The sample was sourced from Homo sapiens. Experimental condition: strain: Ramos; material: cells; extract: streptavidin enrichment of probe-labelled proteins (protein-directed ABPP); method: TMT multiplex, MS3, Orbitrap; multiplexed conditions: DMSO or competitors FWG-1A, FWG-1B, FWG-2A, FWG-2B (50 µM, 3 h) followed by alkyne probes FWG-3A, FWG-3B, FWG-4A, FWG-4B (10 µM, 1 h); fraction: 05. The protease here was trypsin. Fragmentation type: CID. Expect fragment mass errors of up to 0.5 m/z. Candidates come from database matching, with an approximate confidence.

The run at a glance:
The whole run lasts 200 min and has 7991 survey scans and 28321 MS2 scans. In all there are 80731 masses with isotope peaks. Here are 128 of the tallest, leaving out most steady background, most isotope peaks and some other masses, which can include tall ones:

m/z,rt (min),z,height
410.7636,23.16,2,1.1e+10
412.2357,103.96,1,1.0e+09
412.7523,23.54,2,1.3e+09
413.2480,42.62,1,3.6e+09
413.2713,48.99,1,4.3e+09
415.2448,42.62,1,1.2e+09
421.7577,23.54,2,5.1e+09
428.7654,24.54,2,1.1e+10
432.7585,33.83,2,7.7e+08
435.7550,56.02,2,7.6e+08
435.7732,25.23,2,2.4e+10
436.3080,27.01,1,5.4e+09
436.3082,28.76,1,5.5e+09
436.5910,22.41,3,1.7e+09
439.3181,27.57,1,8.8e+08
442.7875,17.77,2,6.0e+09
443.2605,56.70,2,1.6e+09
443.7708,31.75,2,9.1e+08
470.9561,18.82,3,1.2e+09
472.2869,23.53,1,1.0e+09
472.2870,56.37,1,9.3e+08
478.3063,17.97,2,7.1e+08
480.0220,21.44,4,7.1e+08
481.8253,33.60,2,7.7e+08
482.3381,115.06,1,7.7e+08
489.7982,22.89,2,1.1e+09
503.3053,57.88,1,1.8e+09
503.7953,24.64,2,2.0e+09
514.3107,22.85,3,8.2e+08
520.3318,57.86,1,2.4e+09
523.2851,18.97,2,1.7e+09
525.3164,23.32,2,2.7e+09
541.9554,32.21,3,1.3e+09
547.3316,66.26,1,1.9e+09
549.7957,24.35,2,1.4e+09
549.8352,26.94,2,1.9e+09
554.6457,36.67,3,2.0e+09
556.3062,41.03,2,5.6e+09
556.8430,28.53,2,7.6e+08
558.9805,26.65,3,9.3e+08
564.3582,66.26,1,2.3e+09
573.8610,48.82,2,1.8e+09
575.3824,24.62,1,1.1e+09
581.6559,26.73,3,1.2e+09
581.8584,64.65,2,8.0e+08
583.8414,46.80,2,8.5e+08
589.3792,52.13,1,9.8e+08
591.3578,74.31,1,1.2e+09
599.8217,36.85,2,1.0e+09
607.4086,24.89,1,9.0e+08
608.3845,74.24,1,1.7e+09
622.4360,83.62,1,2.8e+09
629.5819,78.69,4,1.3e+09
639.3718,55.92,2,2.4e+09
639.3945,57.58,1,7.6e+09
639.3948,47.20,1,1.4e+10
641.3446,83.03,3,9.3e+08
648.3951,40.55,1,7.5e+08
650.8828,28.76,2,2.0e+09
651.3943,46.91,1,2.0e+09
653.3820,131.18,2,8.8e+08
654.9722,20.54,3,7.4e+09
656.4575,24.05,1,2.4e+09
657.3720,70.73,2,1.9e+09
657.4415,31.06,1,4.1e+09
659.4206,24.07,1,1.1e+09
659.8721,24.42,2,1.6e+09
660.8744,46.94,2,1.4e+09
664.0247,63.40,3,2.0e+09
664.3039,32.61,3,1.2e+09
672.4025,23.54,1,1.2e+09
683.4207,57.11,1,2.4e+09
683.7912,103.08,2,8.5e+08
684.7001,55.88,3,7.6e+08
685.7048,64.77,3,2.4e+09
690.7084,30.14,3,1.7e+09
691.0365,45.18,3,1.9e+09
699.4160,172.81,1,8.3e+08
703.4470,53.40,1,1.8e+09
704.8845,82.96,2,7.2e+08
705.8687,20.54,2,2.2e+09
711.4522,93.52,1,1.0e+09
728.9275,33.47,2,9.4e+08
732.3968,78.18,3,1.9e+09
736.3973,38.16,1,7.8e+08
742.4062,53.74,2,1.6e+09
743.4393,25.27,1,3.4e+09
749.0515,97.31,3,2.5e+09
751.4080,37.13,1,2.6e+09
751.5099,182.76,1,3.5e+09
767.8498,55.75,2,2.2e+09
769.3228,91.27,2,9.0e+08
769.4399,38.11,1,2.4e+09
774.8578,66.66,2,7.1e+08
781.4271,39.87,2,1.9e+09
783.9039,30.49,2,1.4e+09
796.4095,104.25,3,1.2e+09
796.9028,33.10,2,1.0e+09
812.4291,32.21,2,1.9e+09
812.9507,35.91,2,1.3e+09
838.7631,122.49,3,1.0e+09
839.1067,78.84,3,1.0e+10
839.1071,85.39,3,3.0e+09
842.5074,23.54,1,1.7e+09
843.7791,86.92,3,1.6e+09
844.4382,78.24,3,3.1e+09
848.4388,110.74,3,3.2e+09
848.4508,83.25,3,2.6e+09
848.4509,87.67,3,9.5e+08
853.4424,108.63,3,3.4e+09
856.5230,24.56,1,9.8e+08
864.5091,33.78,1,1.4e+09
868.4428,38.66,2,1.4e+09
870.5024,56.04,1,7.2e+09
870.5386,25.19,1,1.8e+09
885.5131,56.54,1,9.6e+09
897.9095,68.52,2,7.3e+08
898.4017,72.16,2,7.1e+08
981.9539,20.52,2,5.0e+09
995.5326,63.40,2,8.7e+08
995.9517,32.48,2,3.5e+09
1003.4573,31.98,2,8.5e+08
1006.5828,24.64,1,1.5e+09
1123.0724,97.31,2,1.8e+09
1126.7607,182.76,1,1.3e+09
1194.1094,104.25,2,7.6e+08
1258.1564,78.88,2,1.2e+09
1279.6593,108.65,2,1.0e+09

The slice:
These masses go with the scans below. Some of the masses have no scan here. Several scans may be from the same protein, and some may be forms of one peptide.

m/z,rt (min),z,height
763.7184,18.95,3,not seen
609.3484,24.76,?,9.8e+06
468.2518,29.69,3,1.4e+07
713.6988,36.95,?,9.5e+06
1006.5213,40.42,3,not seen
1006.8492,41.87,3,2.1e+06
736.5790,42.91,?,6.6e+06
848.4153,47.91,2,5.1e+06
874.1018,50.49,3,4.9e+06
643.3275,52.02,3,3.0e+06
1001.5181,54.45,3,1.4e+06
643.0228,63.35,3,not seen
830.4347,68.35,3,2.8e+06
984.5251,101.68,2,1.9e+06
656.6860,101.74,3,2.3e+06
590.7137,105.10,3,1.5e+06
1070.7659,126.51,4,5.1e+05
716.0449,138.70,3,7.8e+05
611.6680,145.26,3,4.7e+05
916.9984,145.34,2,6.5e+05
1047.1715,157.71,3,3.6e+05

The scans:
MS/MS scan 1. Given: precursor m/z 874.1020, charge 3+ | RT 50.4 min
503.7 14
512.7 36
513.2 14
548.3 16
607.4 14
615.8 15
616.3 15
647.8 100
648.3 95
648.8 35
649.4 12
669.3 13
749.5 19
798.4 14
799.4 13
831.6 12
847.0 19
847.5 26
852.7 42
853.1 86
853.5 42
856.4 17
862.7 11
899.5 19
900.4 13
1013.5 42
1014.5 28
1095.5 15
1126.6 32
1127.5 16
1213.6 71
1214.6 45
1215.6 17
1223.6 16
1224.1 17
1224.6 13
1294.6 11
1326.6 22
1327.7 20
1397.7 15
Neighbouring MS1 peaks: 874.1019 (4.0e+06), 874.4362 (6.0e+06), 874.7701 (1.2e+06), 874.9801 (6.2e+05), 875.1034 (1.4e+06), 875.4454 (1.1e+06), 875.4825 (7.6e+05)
Fragment matches:
669.3	y5
798.4	y6
899.5	y7
1013.5	y8
1126.6	y9
1213.6	y10
607.4	y10(2+)
1326.6	y11
1397.7	y12
749.5	b5
512.7	b7(2+)
1095.5	b8
548.3	b8(2+)
1294.6	b10
647.8	b10(2+)
852.7	b14-18(2+)
1223.6	b9 or b20(2+)
900.4	y7+i
1014.5	y8+i
1127.5	y9+i
1214.6	y10+i
1327.7	y11+i
Peptide call: (+304.21)-GNTATQM(+15.99)AQALSLNTEEDIHR
Confidence: almost certain
Other candidates: n/a
Protein: Serpin B9 (SERPINB9, P50453)

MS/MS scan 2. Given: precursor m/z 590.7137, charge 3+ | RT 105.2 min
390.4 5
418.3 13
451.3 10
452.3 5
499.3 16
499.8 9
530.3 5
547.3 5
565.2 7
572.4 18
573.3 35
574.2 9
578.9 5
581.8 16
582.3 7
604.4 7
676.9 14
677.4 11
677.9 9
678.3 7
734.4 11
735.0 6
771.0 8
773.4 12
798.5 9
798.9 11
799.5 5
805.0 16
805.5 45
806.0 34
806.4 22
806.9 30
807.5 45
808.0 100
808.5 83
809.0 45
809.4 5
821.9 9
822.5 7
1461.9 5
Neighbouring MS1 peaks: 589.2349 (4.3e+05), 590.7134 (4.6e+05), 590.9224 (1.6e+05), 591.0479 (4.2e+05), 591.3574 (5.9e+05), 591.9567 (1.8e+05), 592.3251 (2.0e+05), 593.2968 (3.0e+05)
Fragment matches:
773.4	y6
676.9	y8(2+)
418.3	b1
565.2	b2
499.3	b3(2+)
604.4	b5(2+)
734.4	b7(2+)
798.9	b8(2+)
547.3	b2-18
390.4	a1
Peptide call: (+304.21)-IFK(+304.21)PLFLQR
Confidence: highly likely
Other candidates: n/a
Protein: FAST kinase domain-containing protein 3, mitochondrial (FASTKD3, Q14CZ7)

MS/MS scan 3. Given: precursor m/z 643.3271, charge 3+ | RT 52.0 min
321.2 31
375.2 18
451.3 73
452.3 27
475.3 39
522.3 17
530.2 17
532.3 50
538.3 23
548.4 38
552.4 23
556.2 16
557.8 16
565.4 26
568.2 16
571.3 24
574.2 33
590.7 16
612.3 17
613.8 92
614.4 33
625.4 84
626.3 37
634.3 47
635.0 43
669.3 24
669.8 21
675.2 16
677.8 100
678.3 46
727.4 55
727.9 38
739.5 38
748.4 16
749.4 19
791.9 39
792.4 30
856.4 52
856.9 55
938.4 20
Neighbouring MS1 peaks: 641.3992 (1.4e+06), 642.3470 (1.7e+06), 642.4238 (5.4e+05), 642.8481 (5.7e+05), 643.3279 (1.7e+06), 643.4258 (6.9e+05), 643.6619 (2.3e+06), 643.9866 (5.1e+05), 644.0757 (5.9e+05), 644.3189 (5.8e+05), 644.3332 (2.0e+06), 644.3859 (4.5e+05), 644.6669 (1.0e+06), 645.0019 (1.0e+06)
Fragment matches:
451.3	y1
552.4	y2
532.3	y6(2+)
613.8	y7(2+)
677.8	y8(2+)
727.4	y9(2+)
791.9	y10(2+)
856.9	y11(2+)
571.3	y11(3+)
475.3	b4
574.2	b5
739.5	b12(2+)
556.2	b5-18
452.3	y1+i
Peptide call: SEEEVQYNFHITK(+304.21)
Confidence: almost certain
Other candidates: n/a
Protein: Helicase POLQ-like (HELQ, Q8TDG4)

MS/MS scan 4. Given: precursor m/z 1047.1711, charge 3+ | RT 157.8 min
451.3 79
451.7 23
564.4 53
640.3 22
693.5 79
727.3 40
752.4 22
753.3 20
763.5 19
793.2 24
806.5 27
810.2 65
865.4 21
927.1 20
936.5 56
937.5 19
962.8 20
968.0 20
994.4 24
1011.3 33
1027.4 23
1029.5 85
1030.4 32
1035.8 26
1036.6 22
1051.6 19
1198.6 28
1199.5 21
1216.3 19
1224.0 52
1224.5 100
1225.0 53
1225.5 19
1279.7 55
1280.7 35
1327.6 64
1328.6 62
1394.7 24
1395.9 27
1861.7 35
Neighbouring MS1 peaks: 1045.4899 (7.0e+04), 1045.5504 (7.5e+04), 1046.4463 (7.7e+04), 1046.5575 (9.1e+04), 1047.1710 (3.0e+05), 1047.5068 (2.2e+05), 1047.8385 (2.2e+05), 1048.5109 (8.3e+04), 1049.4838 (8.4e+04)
Fragment matches:
451.3	y1
564.4	y2
693.5	y3
806.5	y4
1279.7	y8
640.3	y8(2+)
1394.7	y9
752.4	b4
865.4	b5
936.5	b6
1051.6	b7
1198.6	b8
1327.6	b9
1224.5	b18(2+)
937.5	b6+i
1199.5	b8+i
1280.7	y8+i
1328.6	b9+i
1395.9	y9+i
Peptide call: (+304.21)-ADFNLADFEC(+57.02)EEDPFDNLELK(+304.21)
Confidence: almost certain
Other candidates: n/a
Protein: Ubiquitin-associated protein 1 (UBAP1, Q9NZ09)

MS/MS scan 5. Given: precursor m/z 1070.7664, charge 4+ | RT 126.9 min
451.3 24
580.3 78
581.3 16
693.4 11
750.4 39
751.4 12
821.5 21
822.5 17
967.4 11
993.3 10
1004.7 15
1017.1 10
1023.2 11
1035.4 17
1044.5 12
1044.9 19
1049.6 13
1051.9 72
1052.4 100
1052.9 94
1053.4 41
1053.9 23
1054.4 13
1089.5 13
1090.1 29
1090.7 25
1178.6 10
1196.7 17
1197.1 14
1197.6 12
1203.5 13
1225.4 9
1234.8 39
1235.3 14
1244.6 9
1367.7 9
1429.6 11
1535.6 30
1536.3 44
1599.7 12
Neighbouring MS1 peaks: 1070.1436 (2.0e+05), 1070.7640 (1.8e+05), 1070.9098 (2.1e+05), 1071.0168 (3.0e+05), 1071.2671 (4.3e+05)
Fragment matches:
451.3	y1
580.3	y2
693.4	y3
750.4	y4
821.5	y5
1429.6	y11
1089.5	y18(2+)
1203.5	b8
1051.9	b15(2+)
1535.6	b24(2+)
1235.3	b19-18(2+)
581.3	y2+i
751.4	y4+i
Peptide call: (+304.21)-GEPEEDLEYFEC(+57.02)SNVPVSTINHAFSSSEAGIEK(+304.21)
Confidence: highly likely
Other candidates: n/a
Protein: Transforming acidic coiled-coil-containing protein 1 (TACC1, O75410)

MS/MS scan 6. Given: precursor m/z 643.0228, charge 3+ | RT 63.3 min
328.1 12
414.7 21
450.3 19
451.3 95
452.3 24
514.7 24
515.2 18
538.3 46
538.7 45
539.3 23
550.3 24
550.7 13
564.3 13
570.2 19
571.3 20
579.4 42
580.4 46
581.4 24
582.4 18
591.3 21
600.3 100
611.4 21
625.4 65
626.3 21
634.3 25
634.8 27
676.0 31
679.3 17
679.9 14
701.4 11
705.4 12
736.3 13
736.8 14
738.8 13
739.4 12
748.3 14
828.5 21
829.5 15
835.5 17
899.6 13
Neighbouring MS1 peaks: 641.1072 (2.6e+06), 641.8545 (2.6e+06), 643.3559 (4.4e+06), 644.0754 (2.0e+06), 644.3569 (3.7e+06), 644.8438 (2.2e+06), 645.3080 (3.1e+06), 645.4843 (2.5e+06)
Fragment matches:
571.3	y5
899.6	y9
328.1	y3-17
414.7	y8(2+) or b5(2+)
450.3	y9(2+) or b6(2+)
514.7	y10(2+) or b7(2+)
550.3	b8(2+) or y11(2+)
828.5	y8 or b5
Peptide call: (+304.21)-EAGHEAEAGSLLLAVR
Confidence: highly likely
Other candidates: n/a
Protein: NBAS subunit of NRZ tethering complex (NBAS, A2RRP1)

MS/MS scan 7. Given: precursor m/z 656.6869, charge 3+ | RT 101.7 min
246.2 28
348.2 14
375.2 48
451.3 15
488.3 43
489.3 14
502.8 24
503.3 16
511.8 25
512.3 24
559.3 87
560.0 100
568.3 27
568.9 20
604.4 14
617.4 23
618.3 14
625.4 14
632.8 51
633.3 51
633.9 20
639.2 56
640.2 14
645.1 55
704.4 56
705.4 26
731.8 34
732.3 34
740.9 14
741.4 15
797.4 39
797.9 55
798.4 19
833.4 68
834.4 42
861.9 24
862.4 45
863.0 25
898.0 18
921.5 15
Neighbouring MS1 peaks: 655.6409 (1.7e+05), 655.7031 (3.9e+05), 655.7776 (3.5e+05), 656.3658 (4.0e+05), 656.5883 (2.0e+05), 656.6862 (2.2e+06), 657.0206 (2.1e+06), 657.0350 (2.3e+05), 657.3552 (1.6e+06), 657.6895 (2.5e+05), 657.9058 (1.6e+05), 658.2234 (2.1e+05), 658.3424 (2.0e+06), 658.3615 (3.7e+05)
Fragment matches:
246.2	y2
375.2	y3
488.3	y4
617.4	y5
704.4	y6
833.4	y7
639.2	y11(2+)
732.3	y13(2+)
604.4	b3
921.5	b6
511.8	b7(2+)
568.3	b8(2+)
632.8	b9(2+)
740.9	b11(2+)
797.9	b12(2+)
862.4	b13(2+)
898.0	b14(2+)
502.8	b7-18(2+)
559.3	b8-18(2+)
489.3	y4+i
705.4	y6+i
834.4	y7+i
Peptide call: (+304.21)-LSVSTETLESELEAR
Confidence: almost certain
Other candidates: n/a
Protein: Leucine-rich repeat-containing protein 58 (LRRC58, Q96CX6)

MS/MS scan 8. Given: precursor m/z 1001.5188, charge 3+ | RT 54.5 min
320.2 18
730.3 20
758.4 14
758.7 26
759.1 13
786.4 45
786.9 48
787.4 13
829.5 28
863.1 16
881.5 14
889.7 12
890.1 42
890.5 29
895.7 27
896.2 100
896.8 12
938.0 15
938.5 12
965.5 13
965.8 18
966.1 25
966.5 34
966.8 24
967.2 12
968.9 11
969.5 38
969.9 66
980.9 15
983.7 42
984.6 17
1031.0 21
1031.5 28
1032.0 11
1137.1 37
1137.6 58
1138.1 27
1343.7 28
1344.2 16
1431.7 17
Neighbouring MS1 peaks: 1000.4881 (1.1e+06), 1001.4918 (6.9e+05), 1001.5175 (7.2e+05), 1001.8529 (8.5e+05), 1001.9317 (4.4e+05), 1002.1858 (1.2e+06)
Fragment matches:
730.3	y7
1431.7	y11
786.9	b9(2+)
1031.5	b11(2+)
1137.6	b13(2+)
758.7	b13(3+)
863.1	b16(3+)
1343.7	b17(2+)
896.2	b17(3+)
966.5	b19(3+)
Peptide call: (+304.21)-EK(+304.21)DSVMSAN(+0.98)GK(+304.21)PDPDTVPDS
Confidence: about even
Other candidates: n/a
Protein: Large ribosomal subunit protein uL10m (MRPL10, Q7Z7H8), if the peptide is right

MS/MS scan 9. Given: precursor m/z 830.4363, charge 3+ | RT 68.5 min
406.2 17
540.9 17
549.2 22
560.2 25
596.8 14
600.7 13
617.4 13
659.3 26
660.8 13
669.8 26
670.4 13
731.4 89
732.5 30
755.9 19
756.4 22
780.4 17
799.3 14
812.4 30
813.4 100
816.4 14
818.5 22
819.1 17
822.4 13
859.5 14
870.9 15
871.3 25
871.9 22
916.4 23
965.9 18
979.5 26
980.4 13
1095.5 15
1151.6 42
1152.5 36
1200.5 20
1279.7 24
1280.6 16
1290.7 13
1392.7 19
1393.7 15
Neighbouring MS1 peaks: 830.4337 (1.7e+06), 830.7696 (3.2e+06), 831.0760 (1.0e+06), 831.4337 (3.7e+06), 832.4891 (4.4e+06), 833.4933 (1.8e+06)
Fragment matches:
617.4	y5
780.4	y6
979.5	y8
1151.6	y10
1279.7	y11
1392.7	y12
816.4	y14(2+)
406.2	b1
731.4	b4
859.5	b5
549.2	b7(2+)
669.8	b9(2+)
755.9	b11(2+)
870.9	y15-18(2+)
732.5	b4+i
980.4	y8+i
1152.5	y10+i
1280.6	y11+i
1393.7	y12+i
Peptide call: (+304.21)-TPLDQHTLQGDQAYVETIR
Confidence: almost certain
Other candidates: n/a
Protein: Protein sel-1 homolog 3 (SEL1L3, Q68CR1)

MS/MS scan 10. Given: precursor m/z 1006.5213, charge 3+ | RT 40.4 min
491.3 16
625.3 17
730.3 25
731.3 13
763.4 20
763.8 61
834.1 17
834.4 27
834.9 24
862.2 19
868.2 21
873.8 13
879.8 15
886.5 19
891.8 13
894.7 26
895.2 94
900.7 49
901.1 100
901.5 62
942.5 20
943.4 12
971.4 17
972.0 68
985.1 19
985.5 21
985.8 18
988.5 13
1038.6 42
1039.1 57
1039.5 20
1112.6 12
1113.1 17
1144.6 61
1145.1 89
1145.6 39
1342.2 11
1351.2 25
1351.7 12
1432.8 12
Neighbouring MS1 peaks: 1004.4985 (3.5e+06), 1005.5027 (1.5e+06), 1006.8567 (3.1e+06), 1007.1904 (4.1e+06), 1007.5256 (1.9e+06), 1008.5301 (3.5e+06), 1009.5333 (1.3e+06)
Fragment matches:
730.3	y7
942.5	y9
491.3	b3(2+)
1039.1	b11(2+)
1145.1	b13(2+)
763.8	b13(3+)
834.4	b15(3+)
1351.2	b17(2+)
901.1	b17(3+)
972.0	b19(3+)
1342.2	b17-17(2+) or b17-18(2+)
731.3	y7+i
943.4	y9+i
Peptide call: (+304.21)-EK(+304.21)DSVM(+15.99)SANGK(+304.21)PDPDTVPDS
Confidence: about even
Other candidates: n/a
Protein: Large ribosomal subunit protein uL10m (MRPL10, Q7Z7H8), if the peptide is right

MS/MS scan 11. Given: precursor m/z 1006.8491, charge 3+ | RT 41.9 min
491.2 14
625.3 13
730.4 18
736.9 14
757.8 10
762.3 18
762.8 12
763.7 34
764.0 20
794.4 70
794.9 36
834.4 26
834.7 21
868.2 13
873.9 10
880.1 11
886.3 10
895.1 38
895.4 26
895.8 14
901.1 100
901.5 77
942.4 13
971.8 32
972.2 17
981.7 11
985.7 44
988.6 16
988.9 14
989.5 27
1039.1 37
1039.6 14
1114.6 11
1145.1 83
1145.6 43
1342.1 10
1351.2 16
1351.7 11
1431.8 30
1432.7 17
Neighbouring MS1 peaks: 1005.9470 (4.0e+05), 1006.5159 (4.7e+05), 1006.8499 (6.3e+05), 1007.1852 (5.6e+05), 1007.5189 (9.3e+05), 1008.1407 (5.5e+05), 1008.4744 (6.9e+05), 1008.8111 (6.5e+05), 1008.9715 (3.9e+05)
Fragment matches:
730.4	y7
942.4	y9
1431.8	y11
981.7	b3
491.2	b3(2+)
736.9	b8(2+)
794.4	b9(2+)
1039.1	b11(2+)
1145.1	b13(2+)
764.0	b13(3+)
834.7	b15(3+)
868.2	b16(3+)
1351.2	b17(2+)
901.5	b17(3+)
971.8	b19(3+)
1342.1	b17-18(2+)
1432.7	y11+i
Peptide call: (+304.21)-EK(+304.21)DSVM(+15.99)SAN(+0.98)GK(+304.21)PDPDTVPDS
Confidence: highly likely
Other candidates: n/a
Protein: Large ribosomal subunit protein uL10m (MRPL10, Q7Z7H8)

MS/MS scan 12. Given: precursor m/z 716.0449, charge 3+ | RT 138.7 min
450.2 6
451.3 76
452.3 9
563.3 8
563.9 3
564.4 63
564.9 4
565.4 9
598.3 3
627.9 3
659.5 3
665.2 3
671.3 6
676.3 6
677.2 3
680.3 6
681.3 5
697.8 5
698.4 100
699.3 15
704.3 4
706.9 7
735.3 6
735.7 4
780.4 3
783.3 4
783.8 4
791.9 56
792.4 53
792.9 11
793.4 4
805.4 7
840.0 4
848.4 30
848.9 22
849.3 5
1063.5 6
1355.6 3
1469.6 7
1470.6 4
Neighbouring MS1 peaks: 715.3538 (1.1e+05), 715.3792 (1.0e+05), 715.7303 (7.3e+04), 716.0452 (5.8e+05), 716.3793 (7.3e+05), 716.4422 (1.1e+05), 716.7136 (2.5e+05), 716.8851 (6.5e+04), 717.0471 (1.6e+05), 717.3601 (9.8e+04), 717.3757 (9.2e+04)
Fragment matches:
451.3	y1
564.4	y2
671.3	y8(2+)
563.3	b5
676.3	b6
805.4	b7
1063.5	b9
1355.6	b11
1469.6	b12
735.3	b12(2+)
791.9	b13(2+)
848.4	b14(2+)
452.3	y1+i
677.2	b6+i
1470.6	b12+i
Peptide call: SAIYQLEEEYENLLK(+304.21)
Confidence: almost certain
Other candidates: n/a
Protein: Desmoplakin (DSP, P15924)

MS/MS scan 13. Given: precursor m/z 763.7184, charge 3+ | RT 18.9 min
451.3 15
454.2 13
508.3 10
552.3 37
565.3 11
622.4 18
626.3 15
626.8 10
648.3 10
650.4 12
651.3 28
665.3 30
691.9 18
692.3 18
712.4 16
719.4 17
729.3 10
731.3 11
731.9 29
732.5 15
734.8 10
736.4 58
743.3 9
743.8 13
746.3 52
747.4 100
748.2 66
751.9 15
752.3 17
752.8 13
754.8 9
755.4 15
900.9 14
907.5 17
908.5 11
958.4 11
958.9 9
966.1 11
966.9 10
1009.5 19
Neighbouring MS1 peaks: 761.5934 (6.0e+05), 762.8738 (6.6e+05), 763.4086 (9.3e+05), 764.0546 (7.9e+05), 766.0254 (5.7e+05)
Fragment matches:
451.3	y1
508.3	y2
565.3	y3
622.4	y4
907.5	y7
626.3	y10(2+)
648.3	b9(2+)
691.9	b10(2+)
908.5	y7+i
Peptide call: (+304.21)-SQSSDTEQQSPTSGGGK(+304.21)
Confidence: highly likely
Other candidates: n/a
Protein: Eukaryotic translation initiation factor 4B (EIF4B, P23588)

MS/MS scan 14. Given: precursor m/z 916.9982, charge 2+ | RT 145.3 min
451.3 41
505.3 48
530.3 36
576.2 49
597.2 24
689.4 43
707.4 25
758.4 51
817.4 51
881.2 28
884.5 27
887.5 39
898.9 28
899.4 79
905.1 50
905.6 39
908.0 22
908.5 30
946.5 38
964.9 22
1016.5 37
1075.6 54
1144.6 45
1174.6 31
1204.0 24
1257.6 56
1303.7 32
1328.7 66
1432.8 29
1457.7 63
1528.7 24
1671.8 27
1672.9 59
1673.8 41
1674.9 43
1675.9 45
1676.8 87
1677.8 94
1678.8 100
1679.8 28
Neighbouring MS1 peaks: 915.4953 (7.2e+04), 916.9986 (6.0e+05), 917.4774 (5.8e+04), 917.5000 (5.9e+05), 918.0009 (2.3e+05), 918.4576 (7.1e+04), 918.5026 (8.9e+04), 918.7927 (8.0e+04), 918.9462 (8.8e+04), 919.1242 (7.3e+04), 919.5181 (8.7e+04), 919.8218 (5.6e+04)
Fragment matches:
530.3	y4
758.4	y6
887.5	y7
1016.5	y8
1144.6	y9
1257.6	y10
1328.7	y11
1457.7	y12
505.3	b2
576.2	b3
689.4	b4
817.4	b5
946.5	b6
1075.6	b7
1174.6	b8
1303.7	b9
1432.8	b10
1528.7	b11-17
908.0	prec-18(2+)
Peptide call: (+304.21)-AEALQEEVEELLR
Confidence: almost certain
Other candidates: n/a
Protein: Helicase POLQ-like (HELQ, Q8TDG4)

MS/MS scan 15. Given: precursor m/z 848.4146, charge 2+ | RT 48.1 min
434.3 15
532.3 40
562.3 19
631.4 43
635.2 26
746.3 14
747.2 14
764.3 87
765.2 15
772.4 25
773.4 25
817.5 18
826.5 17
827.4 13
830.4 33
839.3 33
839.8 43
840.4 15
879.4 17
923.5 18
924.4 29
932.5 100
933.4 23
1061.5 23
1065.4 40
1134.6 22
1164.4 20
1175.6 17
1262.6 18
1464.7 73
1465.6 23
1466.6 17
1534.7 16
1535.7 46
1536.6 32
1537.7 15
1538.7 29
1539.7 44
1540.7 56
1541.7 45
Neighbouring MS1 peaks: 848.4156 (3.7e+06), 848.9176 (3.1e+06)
Fragment matches:
434.3	y4
635.2	y6
764.3	y7
879.4	y8
1065.4	y9
1164.4	y10
532.3	b3
631.4	b4
817.5	b5
932.5	b6
1061.5	b7
1175.6	b8
1262.6	b9
1464.7	b11
746.3	y7-18
839.8	prec-18(2+)
765.2	y7+i
933.4	b6+i
1465.6	b11+i
Peptide call: (+304.21)-GGLVWDENSSDGR
Confidence: almost certain
Other candidates: n/a
Protein: Dual specificity protein kinase CLK3 (CLK3, P49761)

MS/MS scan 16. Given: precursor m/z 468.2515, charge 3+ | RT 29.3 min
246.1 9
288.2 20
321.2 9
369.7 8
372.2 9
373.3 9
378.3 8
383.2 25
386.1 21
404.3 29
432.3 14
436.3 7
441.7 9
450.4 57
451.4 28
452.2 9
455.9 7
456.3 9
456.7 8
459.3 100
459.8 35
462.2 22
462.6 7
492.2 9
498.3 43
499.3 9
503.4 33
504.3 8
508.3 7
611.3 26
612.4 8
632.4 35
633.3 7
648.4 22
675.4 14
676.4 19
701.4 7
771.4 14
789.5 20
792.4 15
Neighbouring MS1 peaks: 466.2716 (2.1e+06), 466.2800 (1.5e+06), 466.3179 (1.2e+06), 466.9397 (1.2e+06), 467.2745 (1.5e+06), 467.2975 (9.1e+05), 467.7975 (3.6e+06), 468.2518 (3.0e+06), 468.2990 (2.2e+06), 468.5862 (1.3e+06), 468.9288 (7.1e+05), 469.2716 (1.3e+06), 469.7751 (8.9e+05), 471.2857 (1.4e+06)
Fragment matches:
246.1	y2
383.2	y3
498.3	y4
611.3	y5
771.4	y6
386.1	y6(2+)
450.4	y7(2+)
404.3	b1
503.4	b2
632.4	b3
792.4	b4
499.3	y4+i
504.3	b2+i
612.4	y5+i
633.3	b3+i
Peptide call: (+304.21)-VVEC(+57.02)LDHAR
Confidence: almost certain
Other candidates: n/a
Protein: Dual specificity protein kinase CLK3 (CLK3, P49761)

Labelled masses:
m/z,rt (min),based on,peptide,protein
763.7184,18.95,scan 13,(+304.21)-SQSSDTEQQSPTSGGGK(+304.21),EIF4B
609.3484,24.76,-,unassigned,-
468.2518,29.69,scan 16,(+304.21)-VVEC(+57.02)LDHAR,CLK3
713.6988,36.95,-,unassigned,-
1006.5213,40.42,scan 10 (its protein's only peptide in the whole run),(+304.21)-EK(+304.21)DSVM(+15.99)SANGK(+304.21)PDPDTVPDS (uncertain),"MRPL10, if the peptide is right (rests on one peptide)"
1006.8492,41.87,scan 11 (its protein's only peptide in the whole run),(+304.21)-EK(+304.21)DSVM(+15.99)SAN(+0.98)GK(+304.21)PDPDTVPDS,MRPL10 (rests on one peptide)
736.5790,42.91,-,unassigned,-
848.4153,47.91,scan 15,(+304.21)-GGLVWDENSSDGR,CLK3
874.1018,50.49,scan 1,(+304.21)-GNTATQM(+15.99)AQALSLNTEEDIHR,SERPINB9
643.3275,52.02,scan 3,SEEEVQYNFHITK(+304.21),HELQ
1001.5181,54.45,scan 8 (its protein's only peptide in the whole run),(+304.21)-EK(+304.21)DSVMSAN(+0.98)GK(+304.21)PDPDTVPDS (uncertain),"MRPL10, if the peptide is right (rests on one peptide)"
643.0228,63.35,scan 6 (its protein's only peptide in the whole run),(+304.21)-EAGHEAEAGSLLLAVR,NBAS (rests on one peptide)
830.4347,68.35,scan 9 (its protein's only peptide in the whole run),(+304.21)-TPLDQHTLQGDQAYVETIR,SEL1L3 (rests on one peptide)
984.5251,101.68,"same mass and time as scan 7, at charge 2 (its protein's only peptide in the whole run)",(+304.21)-LSVSTETLESELEAR,LRRC58 (rests on one peptide)
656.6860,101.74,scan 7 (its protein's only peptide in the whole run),(+304.21)-LSVSTETLESELEAR,LRRC58 (rests on one peptide)
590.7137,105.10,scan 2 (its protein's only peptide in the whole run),(+304.21)-IFK(+304.21)PLFLQR,FASTKD3 (rests on one peptide)
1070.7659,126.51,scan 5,(+304.21)-GEPEEDLEYFEC(+57.02)SNVPVSTINHAFSSSEAGIEK(+304.21),TACC1
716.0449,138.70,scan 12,SAIYQLEEEYENLLK(+304.21),DSP
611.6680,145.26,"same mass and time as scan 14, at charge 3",(+304.21)-AEALQEEVEELLR,HELQ
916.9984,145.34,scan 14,(+304.21)-AEALQEEVEELLR,HELQ
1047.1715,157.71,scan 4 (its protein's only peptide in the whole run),(+304.21)-ADFNLADFEC(+57.02)EEDPFDNLELK(+304.21),UBAP1 (rests on one peptide)

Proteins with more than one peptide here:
- Scans 3 and 14: 2 peptides of Helicase POLQ-like (HELQ, Q8TDG4). These scans cover residues 820-832 and 1073-1085 of its 1101 residues.
- Scans 15 and 16: 2 peptides of Dual specificity protein kinase CLK3 (CLK3, P49761). These scans cover residues 170-178 and 410-422 of its 490 residues.